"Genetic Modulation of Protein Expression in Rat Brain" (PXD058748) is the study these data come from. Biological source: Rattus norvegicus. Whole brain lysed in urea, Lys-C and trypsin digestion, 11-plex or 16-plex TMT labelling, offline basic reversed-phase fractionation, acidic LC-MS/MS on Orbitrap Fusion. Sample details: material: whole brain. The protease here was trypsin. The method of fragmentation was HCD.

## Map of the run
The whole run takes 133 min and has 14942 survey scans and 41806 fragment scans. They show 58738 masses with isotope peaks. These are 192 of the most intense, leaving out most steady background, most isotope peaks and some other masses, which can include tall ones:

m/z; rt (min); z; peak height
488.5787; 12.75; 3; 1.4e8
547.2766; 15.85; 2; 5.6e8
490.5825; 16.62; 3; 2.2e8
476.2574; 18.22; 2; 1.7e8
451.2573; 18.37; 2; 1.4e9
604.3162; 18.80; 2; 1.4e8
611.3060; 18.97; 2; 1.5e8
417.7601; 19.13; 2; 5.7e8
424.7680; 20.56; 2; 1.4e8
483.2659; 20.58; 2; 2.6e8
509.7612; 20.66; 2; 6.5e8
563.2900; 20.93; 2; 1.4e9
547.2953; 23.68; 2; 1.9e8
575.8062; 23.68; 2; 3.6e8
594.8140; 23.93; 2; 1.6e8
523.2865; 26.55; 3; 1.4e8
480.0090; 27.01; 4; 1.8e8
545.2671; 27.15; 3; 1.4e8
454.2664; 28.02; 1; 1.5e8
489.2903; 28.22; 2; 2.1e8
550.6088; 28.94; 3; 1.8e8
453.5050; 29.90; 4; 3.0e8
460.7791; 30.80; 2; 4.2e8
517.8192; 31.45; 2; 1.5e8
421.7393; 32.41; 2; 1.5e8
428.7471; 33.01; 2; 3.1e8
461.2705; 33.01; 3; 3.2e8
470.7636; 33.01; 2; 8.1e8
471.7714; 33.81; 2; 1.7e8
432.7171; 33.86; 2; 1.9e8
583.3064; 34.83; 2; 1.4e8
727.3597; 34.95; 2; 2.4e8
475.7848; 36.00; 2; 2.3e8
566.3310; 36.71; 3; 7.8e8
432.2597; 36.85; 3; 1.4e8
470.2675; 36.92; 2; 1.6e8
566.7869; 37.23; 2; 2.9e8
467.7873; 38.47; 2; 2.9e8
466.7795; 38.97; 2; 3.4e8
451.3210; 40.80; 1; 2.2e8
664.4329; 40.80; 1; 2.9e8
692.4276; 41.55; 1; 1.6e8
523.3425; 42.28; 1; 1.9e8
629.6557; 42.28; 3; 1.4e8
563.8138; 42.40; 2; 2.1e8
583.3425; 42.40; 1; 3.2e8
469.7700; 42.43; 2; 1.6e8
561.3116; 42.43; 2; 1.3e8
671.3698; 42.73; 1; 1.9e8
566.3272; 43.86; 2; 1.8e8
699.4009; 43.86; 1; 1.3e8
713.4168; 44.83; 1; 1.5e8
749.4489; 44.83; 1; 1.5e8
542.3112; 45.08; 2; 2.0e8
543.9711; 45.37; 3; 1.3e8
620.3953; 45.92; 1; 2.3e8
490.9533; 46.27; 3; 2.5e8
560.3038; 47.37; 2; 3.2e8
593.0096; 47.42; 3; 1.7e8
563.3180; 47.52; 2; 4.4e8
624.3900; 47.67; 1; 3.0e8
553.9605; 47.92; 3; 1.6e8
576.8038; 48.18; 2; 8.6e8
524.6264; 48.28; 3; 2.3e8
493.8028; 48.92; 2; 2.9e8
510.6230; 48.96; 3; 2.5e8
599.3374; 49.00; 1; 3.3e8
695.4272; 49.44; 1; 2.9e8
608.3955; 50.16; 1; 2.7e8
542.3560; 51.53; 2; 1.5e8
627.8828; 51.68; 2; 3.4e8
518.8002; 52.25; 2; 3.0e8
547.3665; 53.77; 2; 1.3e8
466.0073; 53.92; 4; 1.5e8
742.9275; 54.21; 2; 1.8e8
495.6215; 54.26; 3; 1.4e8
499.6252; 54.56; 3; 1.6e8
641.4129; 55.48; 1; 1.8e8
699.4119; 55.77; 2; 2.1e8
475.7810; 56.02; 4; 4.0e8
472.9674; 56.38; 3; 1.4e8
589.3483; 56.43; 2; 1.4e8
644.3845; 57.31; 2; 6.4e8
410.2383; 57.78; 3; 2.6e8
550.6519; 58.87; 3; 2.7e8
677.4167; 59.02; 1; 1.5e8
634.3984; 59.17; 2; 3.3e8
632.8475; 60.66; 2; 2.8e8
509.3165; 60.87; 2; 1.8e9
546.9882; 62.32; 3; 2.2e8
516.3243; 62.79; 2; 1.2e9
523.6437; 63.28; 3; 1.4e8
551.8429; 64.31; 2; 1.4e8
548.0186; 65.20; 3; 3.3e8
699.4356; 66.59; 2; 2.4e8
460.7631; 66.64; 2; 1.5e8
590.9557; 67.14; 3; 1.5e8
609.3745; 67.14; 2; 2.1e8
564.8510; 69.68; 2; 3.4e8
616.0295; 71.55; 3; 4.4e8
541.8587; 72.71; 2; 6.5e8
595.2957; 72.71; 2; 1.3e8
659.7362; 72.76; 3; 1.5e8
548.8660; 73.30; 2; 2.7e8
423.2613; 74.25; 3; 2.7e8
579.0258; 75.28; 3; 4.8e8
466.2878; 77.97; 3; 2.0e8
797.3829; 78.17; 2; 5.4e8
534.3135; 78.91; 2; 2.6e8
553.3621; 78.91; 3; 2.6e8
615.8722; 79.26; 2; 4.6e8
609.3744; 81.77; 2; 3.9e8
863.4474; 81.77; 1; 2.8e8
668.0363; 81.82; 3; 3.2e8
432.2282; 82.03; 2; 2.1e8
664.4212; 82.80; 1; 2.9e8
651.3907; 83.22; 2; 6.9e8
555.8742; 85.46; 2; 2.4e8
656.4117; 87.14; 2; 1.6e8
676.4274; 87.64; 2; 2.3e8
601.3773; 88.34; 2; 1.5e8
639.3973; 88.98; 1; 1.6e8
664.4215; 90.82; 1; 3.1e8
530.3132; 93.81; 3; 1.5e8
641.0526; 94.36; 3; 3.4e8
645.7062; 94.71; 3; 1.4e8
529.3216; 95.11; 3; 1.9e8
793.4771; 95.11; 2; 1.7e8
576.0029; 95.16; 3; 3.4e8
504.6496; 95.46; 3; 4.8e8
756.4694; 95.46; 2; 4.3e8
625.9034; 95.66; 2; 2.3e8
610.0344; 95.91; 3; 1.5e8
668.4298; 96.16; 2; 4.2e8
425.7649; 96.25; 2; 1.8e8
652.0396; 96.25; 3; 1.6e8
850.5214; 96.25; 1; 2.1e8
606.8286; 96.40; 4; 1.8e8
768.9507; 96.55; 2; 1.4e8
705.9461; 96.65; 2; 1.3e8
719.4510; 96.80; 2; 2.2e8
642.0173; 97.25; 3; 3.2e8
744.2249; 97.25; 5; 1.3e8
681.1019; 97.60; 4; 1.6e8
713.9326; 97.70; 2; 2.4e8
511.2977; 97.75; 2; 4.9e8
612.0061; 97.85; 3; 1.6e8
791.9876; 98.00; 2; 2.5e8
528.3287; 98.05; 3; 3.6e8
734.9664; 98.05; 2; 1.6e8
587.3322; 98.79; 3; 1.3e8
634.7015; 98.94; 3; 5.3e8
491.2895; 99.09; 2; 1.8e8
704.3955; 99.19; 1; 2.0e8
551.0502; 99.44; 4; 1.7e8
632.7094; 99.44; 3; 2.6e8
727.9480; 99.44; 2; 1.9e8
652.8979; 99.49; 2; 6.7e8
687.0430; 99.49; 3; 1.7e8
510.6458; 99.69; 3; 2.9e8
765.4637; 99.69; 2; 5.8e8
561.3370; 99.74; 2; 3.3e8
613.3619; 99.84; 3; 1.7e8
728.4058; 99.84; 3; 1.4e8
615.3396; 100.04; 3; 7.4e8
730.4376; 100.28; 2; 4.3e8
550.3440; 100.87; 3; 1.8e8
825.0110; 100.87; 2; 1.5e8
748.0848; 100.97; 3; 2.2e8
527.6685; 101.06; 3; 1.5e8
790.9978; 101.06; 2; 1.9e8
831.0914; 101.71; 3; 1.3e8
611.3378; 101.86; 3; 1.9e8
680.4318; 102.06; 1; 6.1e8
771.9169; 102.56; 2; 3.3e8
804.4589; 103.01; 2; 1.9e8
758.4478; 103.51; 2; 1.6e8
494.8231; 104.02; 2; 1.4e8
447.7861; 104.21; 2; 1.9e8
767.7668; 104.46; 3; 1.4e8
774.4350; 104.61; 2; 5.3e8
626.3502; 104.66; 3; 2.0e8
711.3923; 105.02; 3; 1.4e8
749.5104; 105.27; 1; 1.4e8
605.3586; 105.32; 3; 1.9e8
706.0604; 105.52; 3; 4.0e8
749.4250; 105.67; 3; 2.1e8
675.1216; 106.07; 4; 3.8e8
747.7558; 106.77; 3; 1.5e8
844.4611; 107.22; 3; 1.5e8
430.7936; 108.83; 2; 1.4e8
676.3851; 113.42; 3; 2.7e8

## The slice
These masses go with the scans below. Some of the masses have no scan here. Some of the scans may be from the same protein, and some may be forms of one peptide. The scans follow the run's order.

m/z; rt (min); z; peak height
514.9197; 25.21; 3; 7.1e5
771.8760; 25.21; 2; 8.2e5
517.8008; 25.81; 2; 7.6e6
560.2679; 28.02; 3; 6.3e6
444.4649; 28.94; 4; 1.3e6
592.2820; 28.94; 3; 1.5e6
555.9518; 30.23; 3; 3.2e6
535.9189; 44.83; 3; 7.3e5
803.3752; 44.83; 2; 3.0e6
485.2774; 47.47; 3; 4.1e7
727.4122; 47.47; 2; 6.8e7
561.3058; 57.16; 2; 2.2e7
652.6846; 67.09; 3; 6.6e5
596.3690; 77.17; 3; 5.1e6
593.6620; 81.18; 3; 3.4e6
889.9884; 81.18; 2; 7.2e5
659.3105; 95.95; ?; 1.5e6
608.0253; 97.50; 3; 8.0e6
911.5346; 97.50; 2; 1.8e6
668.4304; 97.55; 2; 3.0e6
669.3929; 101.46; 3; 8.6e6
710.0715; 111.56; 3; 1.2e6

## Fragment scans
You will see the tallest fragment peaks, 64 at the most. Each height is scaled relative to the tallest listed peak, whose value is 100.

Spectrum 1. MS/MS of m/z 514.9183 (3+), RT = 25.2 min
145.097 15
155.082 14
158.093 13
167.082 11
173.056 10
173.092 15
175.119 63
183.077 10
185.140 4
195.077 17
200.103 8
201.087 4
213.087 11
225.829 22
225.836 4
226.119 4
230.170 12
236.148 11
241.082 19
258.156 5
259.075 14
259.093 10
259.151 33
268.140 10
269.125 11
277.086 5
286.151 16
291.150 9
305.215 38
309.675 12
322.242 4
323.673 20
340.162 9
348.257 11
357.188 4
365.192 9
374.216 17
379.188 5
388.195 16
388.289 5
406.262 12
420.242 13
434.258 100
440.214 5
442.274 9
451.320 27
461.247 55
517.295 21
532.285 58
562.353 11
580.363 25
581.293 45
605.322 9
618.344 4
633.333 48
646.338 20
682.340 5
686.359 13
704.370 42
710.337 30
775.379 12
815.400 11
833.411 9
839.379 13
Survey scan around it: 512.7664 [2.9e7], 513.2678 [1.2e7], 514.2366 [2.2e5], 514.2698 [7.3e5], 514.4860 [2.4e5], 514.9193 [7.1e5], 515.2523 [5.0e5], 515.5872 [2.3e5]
Assigned peaks: internal AT-CO (145.097); internal AT-H2O (155.082); y1-NH3 (158.093); internal AT (173.092); y1 (175.119); internal EA-H2O (183.077); internal AQ (200.103); internal EA (201.087); internal EE-H2O (241.082); internal M(ox)E-H2O (259.075); internal EE (259.093); internal M(ox)E (277.086); y2-NH3 (286.151); intact tag (305.215); y3-NH3 (357.188); y3 (374.216); a1 (406.262); b1 (434.258); y4 (461.247); b2-CH4SO (517.295); y5 (532.285); b2 (581.293); y6 (633.333); b3-CH4SO (646.338); a3 (682.340); y7-H2O (686.359); y7 (704.370); b3 (710.337); b4-CH4SO (775.379); y8-H2O (815.400); y8 (833.411); b4 (839.379)
Possible peptides: {"(tmtpro)-EM(ox)EEATASAQR": "almost certain"}

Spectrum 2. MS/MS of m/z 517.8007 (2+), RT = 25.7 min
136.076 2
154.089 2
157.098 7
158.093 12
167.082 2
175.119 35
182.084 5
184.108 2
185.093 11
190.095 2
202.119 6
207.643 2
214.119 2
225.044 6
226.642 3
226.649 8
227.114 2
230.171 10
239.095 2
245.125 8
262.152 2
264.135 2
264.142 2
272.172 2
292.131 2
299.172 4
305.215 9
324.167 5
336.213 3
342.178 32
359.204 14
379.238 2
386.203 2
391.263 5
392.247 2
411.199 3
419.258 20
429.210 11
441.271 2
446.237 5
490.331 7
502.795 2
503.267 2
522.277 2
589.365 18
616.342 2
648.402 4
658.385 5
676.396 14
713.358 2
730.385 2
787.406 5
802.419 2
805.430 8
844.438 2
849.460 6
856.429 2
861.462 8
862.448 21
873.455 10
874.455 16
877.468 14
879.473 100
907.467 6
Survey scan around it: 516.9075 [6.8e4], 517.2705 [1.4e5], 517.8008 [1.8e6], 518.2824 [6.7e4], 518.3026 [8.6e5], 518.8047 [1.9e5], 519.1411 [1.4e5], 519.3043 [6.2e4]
Assigned peaks: y1-NH3 (158.093); y1 (175.119); y2-NH3 (245.125); y2 (262.152); intact tag (305.215); y3-NH3 (342.178); y3 (359.204); a1 (391.263); b1 (419.258); y4-NH3 (429.210); y4 (446.237); a2 (490.331); b3 (589.365); y6 (616.342); a4 (648.402); b4-H2O (658.385); b4 (676.396)
Possible peptides: {"(tmtpro)-NVASPSR": "about even"}

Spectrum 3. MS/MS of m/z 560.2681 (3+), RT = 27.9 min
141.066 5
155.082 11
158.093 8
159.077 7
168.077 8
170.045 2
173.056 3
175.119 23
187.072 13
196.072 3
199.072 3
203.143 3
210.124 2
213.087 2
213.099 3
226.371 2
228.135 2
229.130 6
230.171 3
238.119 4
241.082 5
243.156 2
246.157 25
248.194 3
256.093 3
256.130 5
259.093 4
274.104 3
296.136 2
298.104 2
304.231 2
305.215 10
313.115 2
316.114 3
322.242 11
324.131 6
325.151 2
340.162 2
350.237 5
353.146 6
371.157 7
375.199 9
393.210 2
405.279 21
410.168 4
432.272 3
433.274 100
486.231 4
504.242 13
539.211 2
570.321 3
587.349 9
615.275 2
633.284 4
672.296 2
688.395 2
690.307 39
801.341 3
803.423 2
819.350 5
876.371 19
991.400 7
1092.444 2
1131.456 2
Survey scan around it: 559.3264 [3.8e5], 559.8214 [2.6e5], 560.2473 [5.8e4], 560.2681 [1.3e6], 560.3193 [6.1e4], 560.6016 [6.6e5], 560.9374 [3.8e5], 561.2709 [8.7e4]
Assigned peaks: internal GT-H2O (141.066); internal PG (155.082); y1-NH3 (158.093); internal GT (159.077); internal DG (173.056); y1 (175.119); internal GE (187.072); y2-NH3 (229.130); internal PGT-H2O (238.119); internal EE-H2O (241.082); y2 (246.157); internal GTD-H2O (256.093); internal PGT (256.130); internal EE (259.093); internal GTD (274.104); internal EGE-H2O (298.104); intact tag (305.215); internal EGE (316.114); internal PGTD (371.157); y3 (375.199); a1 (405.279); b1 (433.274); y4-H2O (486.231); y4 (504.242); b3-NH3 (570.321); b3 (587.349); y5-H2O (615.275); y5 (633.284); y6-H2O (672.296); b4 (688.395); y6 (690.307); y7-H2O (801.341); b5 (803.423); y7 (819.350); y8 (876.371); y9 (991.400); y10 (1092.444); y11-H2O (1131.456)
Possible peptides: {"(tmtpro)-QPGTDGEGEEEAR": "almost certain"}

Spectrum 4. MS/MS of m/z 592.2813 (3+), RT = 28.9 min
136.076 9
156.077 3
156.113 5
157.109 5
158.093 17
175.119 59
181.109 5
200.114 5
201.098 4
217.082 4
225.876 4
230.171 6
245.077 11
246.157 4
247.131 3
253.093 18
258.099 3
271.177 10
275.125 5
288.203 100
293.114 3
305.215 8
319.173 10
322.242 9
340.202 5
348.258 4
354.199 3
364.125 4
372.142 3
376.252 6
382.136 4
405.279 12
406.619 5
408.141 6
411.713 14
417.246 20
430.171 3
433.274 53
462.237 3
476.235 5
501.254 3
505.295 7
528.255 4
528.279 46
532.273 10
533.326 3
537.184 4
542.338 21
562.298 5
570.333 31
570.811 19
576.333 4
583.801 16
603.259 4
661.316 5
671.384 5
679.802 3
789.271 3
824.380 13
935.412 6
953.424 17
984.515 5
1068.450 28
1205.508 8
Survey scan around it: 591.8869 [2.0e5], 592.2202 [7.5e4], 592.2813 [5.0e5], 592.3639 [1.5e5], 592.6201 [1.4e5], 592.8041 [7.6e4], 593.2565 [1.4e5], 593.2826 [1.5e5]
Assigned peaks: Y immonium (136.076); y1-H2O (157.109); y1-NH3 (158.093); y1 (175.119); internal DE-CO (217.082); internal DE (245.077); internal HH-CO (247.131); internal HD (253.093); y2-NH3 (271.177); internal HH (275.125); y2 (288.203); internal EY (293.114); intact tag (305.215); b3^2 (354.199); internal HDE-H2O (364.125); internal HDE (382.136); a1 (405.279); internal DEY (408.141); b4^2 (411.713); y3 (417.246); b1 (433.274); b5^2 (476.235); y4 (532.273); internal DEYE (537.184); a2 (542.338); b2 (570.333); y9^2 (603.259); y5 (661.316); b8^2 (679.802); y6 (824.380); y7-H2O (935.412); y7 (953.424); y8 (1068.450); y9 (1205.508)
Possible peptides: {"(tmtpro)-QHHDEYEDEIR": "almost certain"}

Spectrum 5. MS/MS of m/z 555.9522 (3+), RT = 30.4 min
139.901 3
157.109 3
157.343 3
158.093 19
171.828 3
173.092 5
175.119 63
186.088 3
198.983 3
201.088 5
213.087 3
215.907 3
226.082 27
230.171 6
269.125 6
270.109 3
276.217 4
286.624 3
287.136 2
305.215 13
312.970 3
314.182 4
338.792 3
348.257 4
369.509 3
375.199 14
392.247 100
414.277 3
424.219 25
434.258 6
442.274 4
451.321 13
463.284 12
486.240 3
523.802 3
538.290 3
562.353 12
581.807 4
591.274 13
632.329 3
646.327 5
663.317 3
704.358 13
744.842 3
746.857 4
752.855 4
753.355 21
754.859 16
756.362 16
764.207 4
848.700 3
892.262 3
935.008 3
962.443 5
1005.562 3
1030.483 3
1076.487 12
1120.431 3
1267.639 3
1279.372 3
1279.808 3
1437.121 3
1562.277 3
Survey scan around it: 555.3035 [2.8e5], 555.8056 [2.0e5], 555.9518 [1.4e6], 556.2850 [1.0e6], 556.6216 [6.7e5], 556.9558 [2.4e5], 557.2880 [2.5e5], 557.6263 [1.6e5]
Assigned peaks: y1-H2O (157.109); y1-NH3 (158.093); y1 (175.119); y2-NH3 (287.136); intact tag (305.215); y3 (375.199); b1 (434.258); b6^2 (538.290); b7^2 (581.807); y5 (591.274); b8^2 (646.327); y6 (704.358); y8 (962.443); y9 (1076.487)
Possible peptides: {"(tmtpro)-ERNEELSEAER": "almost certain"}

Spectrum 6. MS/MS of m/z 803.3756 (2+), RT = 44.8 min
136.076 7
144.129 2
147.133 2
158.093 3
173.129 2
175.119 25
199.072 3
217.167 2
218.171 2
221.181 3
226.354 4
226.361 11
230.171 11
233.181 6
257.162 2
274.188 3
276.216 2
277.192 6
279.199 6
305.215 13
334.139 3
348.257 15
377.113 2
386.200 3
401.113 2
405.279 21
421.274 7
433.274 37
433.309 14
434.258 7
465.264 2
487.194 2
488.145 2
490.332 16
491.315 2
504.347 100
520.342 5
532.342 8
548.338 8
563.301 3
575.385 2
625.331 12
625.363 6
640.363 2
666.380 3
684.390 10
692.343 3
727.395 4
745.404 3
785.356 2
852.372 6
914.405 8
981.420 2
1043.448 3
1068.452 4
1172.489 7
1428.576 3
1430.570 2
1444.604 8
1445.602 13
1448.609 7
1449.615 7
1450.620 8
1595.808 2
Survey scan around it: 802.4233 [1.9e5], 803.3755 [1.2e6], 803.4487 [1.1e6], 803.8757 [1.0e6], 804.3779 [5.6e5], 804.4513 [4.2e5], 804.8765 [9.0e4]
Assigned peaks: Y immonium (136.076); y1-NH3 (158.093); y1 (175.119); y2-NH3 (257.162); y2 (274.188); intact tag (305.215); b1 (434.258); b2 (563.301); y5 (625.331); b3 (692.343); b4 (852.372); y7 (914.405); b5 (981.420); y8 (1043.448); b6 (1068.452); y9 (1172.489)
Possible peptides: {"(tmtpro)-EEEC(cam)ESYTVR": "almost certain"}

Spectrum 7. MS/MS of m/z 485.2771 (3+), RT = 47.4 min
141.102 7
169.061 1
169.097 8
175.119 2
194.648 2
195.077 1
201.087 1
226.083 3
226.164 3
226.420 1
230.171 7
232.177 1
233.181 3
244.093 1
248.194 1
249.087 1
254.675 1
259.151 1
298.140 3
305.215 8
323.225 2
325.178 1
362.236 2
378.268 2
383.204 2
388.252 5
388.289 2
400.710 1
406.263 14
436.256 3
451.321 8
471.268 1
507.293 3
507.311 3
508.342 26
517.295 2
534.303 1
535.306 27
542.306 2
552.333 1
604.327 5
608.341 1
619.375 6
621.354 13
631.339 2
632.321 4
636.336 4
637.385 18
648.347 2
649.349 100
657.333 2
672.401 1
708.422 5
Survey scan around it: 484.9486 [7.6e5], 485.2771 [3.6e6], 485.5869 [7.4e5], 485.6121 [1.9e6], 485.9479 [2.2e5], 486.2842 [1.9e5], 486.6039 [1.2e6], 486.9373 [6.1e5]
Assigned peaks: internal PA-CO (141.102); internal PA (169.097); internal AE (201.087); internal EN-H2O (226.083); y1^2 (226.164); internal EN (244.093); y2^2 (254.675); internal PAE (298.140); intact tag (305.215); a1 (378.268); b1 (406.263); y1 (451.321); a2 (507.311); y2 (508.342); b2-H2O (517.295); b2 (535.306); y3-H2O (619.375); a3 (621.354); b3-H2O (631.339); b3-NH3 (632.321); y3 (637.385); b3 (649.349); y4 (708.422)
Possible peptides: {"(tmtpro)-TENPAEGK(tmtpro)": "almost certain"}

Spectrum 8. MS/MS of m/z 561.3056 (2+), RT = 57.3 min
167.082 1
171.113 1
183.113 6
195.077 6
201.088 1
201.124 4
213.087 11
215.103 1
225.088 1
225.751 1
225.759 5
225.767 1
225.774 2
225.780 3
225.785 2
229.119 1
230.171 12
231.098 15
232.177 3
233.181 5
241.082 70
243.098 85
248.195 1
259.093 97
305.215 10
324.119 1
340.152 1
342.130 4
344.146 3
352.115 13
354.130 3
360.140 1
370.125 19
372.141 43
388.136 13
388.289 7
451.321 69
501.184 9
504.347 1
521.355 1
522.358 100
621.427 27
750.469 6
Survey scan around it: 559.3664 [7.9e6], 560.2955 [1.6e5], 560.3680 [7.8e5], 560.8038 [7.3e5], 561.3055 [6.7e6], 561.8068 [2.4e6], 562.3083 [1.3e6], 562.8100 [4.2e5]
Assigned peaks: internal VA (171.113); internal EV-CO (201.124); a2 (215.103); b2-H2O (225.088); internal EV (229.119); internal EE-CO (231.098); internal EE-H2O (241.082); b2 (243.098); internal EE (259.093); intact tag (305.215); a3 (344.146); b3-H2O (354.130); internal EEE-H2O (370.125); b3 (372.141); internal EEE (388.136); y1 (451.321); b4 (501.184); y2-H2O (504.347); y2 (522.358); y3 (621.427); y4 (750.469)
Possible peptides: {"(ac)-AEEEVAK(tmtpro)": "almost certain"}

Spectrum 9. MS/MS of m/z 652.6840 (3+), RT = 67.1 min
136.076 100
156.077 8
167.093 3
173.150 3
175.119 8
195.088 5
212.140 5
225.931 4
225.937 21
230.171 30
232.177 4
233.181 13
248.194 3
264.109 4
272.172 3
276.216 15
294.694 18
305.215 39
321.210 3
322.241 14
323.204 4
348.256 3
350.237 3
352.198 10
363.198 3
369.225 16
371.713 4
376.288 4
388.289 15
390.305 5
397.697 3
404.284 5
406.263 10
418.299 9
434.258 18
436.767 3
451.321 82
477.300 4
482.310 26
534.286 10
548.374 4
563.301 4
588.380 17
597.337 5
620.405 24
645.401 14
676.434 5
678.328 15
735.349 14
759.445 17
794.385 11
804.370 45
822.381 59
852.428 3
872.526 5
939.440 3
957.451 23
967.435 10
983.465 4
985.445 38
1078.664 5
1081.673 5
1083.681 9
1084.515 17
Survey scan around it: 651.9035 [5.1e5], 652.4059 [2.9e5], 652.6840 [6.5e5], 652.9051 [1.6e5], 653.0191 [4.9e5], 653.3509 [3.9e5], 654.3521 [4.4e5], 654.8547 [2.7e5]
Assigned peaks: Y immonium (136.076); internal GH-CO (167.093); internal GH (195.088); y2^2 (294.694); intact tag (305.215); y3^2 (323.204); y4-NH3^2 (371.713); a1 (406.263); b1 (434.258); y5^2 (436.767); y1 (451.321); b2 (563.301); y2 (588.380); y3 (645.401); b3 (678.328); b4 (735.349); y4 (759.445); a5 (794.385); b5-H2O (804.370); b5 (822.381); y5 (872.526); a6 (957.451); b6-H2O (967.435); b6 (985.445); b7 (1084.515)
Possible peptides: {"(tmtpro)-EEDGSYVINGHK(tmtpro)": "almost certain"}

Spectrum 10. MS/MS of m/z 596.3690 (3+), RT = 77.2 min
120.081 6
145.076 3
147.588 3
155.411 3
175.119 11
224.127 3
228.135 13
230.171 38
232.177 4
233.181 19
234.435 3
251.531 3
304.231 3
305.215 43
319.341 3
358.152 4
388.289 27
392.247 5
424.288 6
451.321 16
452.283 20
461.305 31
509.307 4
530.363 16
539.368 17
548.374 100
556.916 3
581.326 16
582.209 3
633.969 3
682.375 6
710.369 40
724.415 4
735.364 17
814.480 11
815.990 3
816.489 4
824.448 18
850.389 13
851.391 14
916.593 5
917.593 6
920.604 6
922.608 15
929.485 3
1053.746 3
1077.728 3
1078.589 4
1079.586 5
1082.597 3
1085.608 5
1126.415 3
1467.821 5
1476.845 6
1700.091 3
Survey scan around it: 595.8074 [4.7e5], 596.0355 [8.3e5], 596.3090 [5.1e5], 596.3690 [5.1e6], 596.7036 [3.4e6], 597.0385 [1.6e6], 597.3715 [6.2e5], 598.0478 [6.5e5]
Assigned peaks: F immonium (120.081); intact tag (305.215); a1 (424.288); y1 (451.321); b1 (452.283); y2-H2O (530.363); y4^2 (539.368); y2 (548.374); b2 (581.326); a3 (682.375); b3 (710.369); y4 (1077.728)
Possible peptides: {"(tmtpro)-FEEK(tmtpro)PPK(tmtpro)": "highly likely"}

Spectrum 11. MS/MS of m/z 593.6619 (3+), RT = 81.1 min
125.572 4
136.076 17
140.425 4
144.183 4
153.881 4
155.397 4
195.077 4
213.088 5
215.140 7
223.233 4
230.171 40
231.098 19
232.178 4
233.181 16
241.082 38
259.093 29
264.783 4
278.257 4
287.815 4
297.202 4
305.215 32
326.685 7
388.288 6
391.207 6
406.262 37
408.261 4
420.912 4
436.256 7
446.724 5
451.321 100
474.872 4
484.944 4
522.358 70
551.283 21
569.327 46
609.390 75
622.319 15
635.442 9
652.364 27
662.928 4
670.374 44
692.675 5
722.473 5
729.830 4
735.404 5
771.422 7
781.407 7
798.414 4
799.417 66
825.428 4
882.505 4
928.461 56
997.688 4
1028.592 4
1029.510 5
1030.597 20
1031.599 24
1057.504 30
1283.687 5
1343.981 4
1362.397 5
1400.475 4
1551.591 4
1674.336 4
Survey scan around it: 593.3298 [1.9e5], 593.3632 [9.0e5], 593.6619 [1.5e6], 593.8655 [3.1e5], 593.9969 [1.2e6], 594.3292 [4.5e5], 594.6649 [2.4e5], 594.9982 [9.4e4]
Assigned peaks: Y immonium (136.076); internal TE-H2O (213.088); internal TE (231.098); internal EE-H2O (241.082); internal EE (259.093); intact tag (305.215); b1 (406.262); y1 (451.321); y2 (522.358); b2 (569.327); y3 (609.390); b3-H2O (652.364); b3 (670.374); y4 (722.473); a4 (771.422); b4-H2O (781.407); b4 (799.417); b5 (928.461); a6 (1029.510); b6 (1057.504)
Possible peptides: {"(tmtpro)-TYTEEELSAK(tmtpro)": "almost certain"}

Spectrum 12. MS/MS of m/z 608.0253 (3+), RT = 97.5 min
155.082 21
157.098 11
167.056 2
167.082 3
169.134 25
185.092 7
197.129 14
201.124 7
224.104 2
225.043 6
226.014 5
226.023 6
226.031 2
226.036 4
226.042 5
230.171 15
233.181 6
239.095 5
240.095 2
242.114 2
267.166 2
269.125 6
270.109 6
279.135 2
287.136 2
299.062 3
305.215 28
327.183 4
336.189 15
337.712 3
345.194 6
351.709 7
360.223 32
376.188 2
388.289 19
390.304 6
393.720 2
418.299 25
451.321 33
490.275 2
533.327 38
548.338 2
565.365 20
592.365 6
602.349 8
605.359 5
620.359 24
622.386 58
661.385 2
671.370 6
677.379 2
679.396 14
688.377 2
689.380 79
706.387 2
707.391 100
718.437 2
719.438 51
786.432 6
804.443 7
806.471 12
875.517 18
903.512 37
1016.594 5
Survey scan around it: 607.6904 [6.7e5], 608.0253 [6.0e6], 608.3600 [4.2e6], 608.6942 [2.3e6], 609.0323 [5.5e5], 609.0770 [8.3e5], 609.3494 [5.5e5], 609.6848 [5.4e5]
Assigned peaks: internal PG (155.082); internal SP-CO (157.098); internal SP-H2O (167.082); internal PV-CO (169.134); internal SP (185.092); internal PV (197.129); internal LS (201.124); internal SPG-H2O (224.104); internal SPG (242.114); internal PGN (269.125); intact tag (305.215); y4-NH3^2 (351.709); y4^2 (360.223); a1 (390.304); b1 (418.299); y1 (451.321); b2 (533.327); y2-NH3 (548.338); y2 (565.365); a3 (592.365); parent-NH3^3 (602.349); y3-NH3 (605.359); b3 (620.359); y3 (622.386); a4 (679.396); b4-H2O (689.380); b4 (707.391); y4 (719.438); b5-H2O (786.432); b5 (804.443); y5 (806.471); a6 (875.517); b6 (903.512); b7 (1016.594)
Possible peptides: {"(tmtpro)-LDSSPVLSPGNK(tmtpro)": "almost certain"}

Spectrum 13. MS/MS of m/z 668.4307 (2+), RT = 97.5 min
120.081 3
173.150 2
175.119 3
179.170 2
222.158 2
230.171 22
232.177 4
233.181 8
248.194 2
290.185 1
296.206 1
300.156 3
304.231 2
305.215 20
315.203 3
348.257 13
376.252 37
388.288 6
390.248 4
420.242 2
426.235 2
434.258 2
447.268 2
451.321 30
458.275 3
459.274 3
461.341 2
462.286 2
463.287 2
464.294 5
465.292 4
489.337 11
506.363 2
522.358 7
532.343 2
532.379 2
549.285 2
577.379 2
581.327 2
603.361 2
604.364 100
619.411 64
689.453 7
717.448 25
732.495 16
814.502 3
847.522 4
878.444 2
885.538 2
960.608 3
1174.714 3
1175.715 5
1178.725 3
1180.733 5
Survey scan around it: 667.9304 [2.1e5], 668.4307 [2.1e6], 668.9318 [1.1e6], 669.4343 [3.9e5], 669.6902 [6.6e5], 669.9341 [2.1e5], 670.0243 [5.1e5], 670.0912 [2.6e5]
Assigned peaks: intact tag (305.215); a1 (348.257); b1 (376.252); y1 (451.321); a2 (461.341); b2 (489.337); y2 (522.358); b3 (604.364); y3 (619.411); a4 (689.453); b4 (717.448); y4 (732.495); b5 (814.502); y5 (847.522); b6 (885.538); y6 (960.608)
Possible peptides: {"(tmtpro)-ALDLPAK(tmtpro)": "almost certain"}

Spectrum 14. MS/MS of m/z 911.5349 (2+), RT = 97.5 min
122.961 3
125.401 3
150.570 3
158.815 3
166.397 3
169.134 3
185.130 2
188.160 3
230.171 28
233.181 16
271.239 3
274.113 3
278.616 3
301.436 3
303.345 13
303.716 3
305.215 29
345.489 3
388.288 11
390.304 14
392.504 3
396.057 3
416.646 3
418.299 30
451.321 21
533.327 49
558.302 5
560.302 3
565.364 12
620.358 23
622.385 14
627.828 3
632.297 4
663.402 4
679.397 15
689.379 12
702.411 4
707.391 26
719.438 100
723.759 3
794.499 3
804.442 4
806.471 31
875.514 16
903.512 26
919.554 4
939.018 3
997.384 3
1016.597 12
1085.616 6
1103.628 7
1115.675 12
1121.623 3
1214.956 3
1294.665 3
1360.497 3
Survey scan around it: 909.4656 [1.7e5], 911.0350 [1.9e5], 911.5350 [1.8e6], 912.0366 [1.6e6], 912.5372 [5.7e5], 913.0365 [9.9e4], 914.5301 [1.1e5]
Same neutral mass as scan 12, at another charge and at about the same time. Recurring here: that scan's b5, b6, b7, y1, y2, y3, y4 and y5.
Assigned peaks: intact tag (305.215); a1 (390.304); b1 (418.299); y1 (451.321); b2 (533.327); y2 (565.364); b3 (620.358); y3 (622.385); a4 (679.397); b4-H2O (689.379); y4-NH3 (702.411); b4 (707.391); y4 (719.438); b5 (804.442); y5 (806.471); a6 (875.514); b6 (903.512); y6 (919.554); b7 (1016.597); b8-H2O (1085.616); b8 (1103.628); y8 (1115.675)
Possible peptides: {"(tmtpro)-LDSSPVLSPGNK(tmtpro)": "almost certain"}

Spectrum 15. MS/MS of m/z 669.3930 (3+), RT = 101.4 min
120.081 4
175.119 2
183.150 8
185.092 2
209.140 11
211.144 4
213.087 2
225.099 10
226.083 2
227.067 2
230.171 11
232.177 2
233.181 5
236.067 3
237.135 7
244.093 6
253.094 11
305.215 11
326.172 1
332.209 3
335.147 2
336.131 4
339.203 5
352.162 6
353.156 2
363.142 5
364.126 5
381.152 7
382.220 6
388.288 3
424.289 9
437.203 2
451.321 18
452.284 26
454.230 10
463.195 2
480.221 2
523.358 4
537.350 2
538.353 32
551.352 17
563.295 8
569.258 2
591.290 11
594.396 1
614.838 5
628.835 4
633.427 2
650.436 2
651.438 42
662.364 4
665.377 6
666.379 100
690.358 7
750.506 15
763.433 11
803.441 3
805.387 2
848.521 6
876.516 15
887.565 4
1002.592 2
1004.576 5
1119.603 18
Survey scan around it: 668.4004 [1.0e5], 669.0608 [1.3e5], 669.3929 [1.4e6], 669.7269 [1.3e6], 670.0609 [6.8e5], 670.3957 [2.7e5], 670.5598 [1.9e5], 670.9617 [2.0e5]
Assigned peaks: F immonium (120.081); internal PI-CO (183.150); internal DP-CO (185.092); internal HV-CO (209.140); internal PI (211.144); internal DP (213.087); internal DH-CO (225.099); internal HV (237.135); internal QD (244.093); internal DH (253.094); intact tag (305.215); internal DPI (326.172); internal PIQ (339.203); internal DHV (352.162); internal QDH (381.152); a1 (424.289); y1 (451.321); b1 (452.284); internal DPIQ (454.230); internal QDHV (480.221); a2 (523.358); y2 (538.353); b2 (551.352); internal PIQDH (591.290); b8^2 (628.835); y3-H2O (633.427); y3 (651.438); b3 (666.379); internal PIQDHV (690.358); y4 (750.506); b4 (763.433); a5 (848.521); b5 (876.516); y5 (887.565); y6 (1002.592); b6 (1004.576); b7 (1119.603)
Possible peptides: {"(tmtpro)-FVDPIQDHVLSK(tmtpro)": "almost certain"}

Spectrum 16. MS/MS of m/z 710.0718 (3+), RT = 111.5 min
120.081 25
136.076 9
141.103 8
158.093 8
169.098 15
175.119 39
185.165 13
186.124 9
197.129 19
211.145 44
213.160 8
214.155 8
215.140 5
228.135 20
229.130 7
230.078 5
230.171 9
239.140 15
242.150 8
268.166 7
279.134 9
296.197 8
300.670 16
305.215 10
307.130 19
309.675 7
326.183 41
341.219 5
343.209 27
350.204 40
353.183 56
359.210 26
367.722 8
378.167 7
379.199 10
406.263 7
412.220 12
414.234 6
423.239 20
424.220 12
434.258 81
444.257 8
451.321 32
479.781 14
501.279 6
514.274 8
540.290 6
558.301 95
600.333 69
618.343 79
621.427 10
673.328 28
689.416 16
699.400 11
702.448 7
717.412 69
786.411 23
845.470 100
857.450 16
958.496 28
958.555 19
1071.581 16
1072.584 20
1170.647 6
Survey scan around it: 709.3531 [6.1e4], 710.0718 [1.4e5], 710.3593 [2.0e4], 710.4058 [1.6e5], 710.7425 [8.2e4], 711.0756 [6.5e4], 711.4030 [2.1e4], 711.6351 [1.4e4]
Assigned peaks: internal PA-CO (141.103); y1-NH3 (158.093); internal PA (169.098); y1 (175.119); internal LV-CO (185.165); internal LT-H2O (197.129); internal LV (213.160); internal QL-CO (214.155); internal LT (215.140); internal VQ (228.135); y2-NH3 (229.130); internal DGG (230.078); internal QL (242.150); intact tag (305.215); y3-NH3 (326.183); internal VQL (341.219); y3 (343.209); a1 (406.263); internal PSVQ (412.220); b1 (434.258); y4 (444.257); y5 (501.279); y6-H2O (540.290); y6 (558.301); b3-H2O (600.333); b3 (618.343); y7 (673.328); a4 (689.416); b4-H2O (699.400); b4 (717.412); y8 (786.411); b5 (845.470); y9 (857.450); y10 (958.496); b6 (958.555); y11 (1071.581); y11 iso1 (1072.584); y12 (1170.647)
Possible peptides: {"(tmtpro)-EPSVQLVLTALDGGTPAR": "almost certain"}

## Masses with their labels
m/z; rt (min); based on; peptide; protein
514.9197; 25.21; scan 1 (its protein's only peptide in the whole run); (tmtpro)-EM(ox)EEATASAQR; Vps18 (rests on one peptide)
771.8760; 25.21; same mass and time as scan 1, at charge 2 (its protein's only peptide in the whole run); (tmtpro)-EM(ox)EEATASAQR; Vps18 (rests on one peptide)
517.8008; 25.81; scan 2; (tmtpro)-NVASPSR (uncertain); Opa1, if the peptide is right
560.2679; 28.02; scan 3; (tmtpro)-QPGTDGEGEEEAR; Ankfy1
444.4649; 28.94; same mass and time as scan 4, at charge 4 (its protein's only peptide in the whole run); (tmtpro)-QHHDEYEDEIR; Cpd (rests on one peptide)
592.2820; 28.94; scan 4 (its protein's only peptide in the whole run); (tmtpro)-QHHDEYEDEIR; Cpd (rests on one peptide)
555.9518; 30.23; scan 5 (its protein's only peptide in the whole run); (tmtpro)-ERNEELSEAER; Cygb (rests on one peptide)
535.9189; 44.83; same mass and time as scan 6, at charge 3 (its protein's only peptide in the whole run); (tmtpro)-EEEC(cam)ESYTVR; Ptpra (rests on one peptide)
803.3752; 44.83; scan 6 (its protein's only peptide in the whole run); (tmtpro)-EEEC(cam)ESYTVR; Ptpra (rests on one peptide)
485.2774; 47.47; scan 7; (tmtpro)-TENPAEGK(tmtpro); Matr3
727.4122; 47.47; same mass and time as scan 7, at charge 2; (tmtpro)-TENPAEGK(tmtpro); Matr3
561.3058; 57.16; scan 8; (ac)-AEEEVAK(tmtpro); Ankfy1
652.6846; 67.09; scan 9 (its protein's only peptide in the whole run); (tmtpro)-EEDGSYVINGHK(tmtpro); Acad10 (rests on one peptide)
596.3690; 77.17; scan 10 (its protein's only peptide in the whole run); (tmtpro)-FEEK(tmtpro)PPK(tmtpro); Mtus1 (rests on one peptide)
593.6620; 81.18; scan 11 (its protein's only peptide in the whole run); (tmtpro)-TYTEEELSAK(tmtpro); Mical3 (rests on one peptide)
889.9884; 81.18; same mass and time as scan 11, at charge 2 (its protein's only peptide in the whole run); (tmtpro)-TYTEEELSAK(tmtpro); Mical3 (rests on one peptide)
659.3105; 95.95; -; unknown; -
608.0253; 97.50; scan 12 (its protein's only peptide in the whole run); (tmtpro)-LDSSPVLSPGNK(tmtpro); Mink1 (rests on one peptide)
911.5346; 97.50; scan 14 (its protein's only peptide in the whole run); (tmtpro)-LDSSPVLSPGNK(tmtpro); Mink1 (rests on one peptide)
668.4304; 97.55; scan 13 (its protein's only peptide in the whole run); (tmtpro)-ALDLPAK(tmtpro); Syt3 (or a close relative) (rests on one peptide)
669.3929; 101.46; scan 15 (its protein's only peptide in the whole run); (tmtpro)-FVDPIQDHVLSK(tmtpro); Afdn (rests on one peptide)
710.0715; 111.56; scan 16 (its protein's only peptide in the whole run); (tmtpro)-EPSVQLVLTALDGGTPAR; Pcdhgc3 (rests on one peptide)

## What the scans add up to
- Scans 3 and 8: 2 peptides of Rabankyrin-5 (Ankfy1, D4A1J6). These scans cover residues 2-8 and 756-768 of its 1169 residues.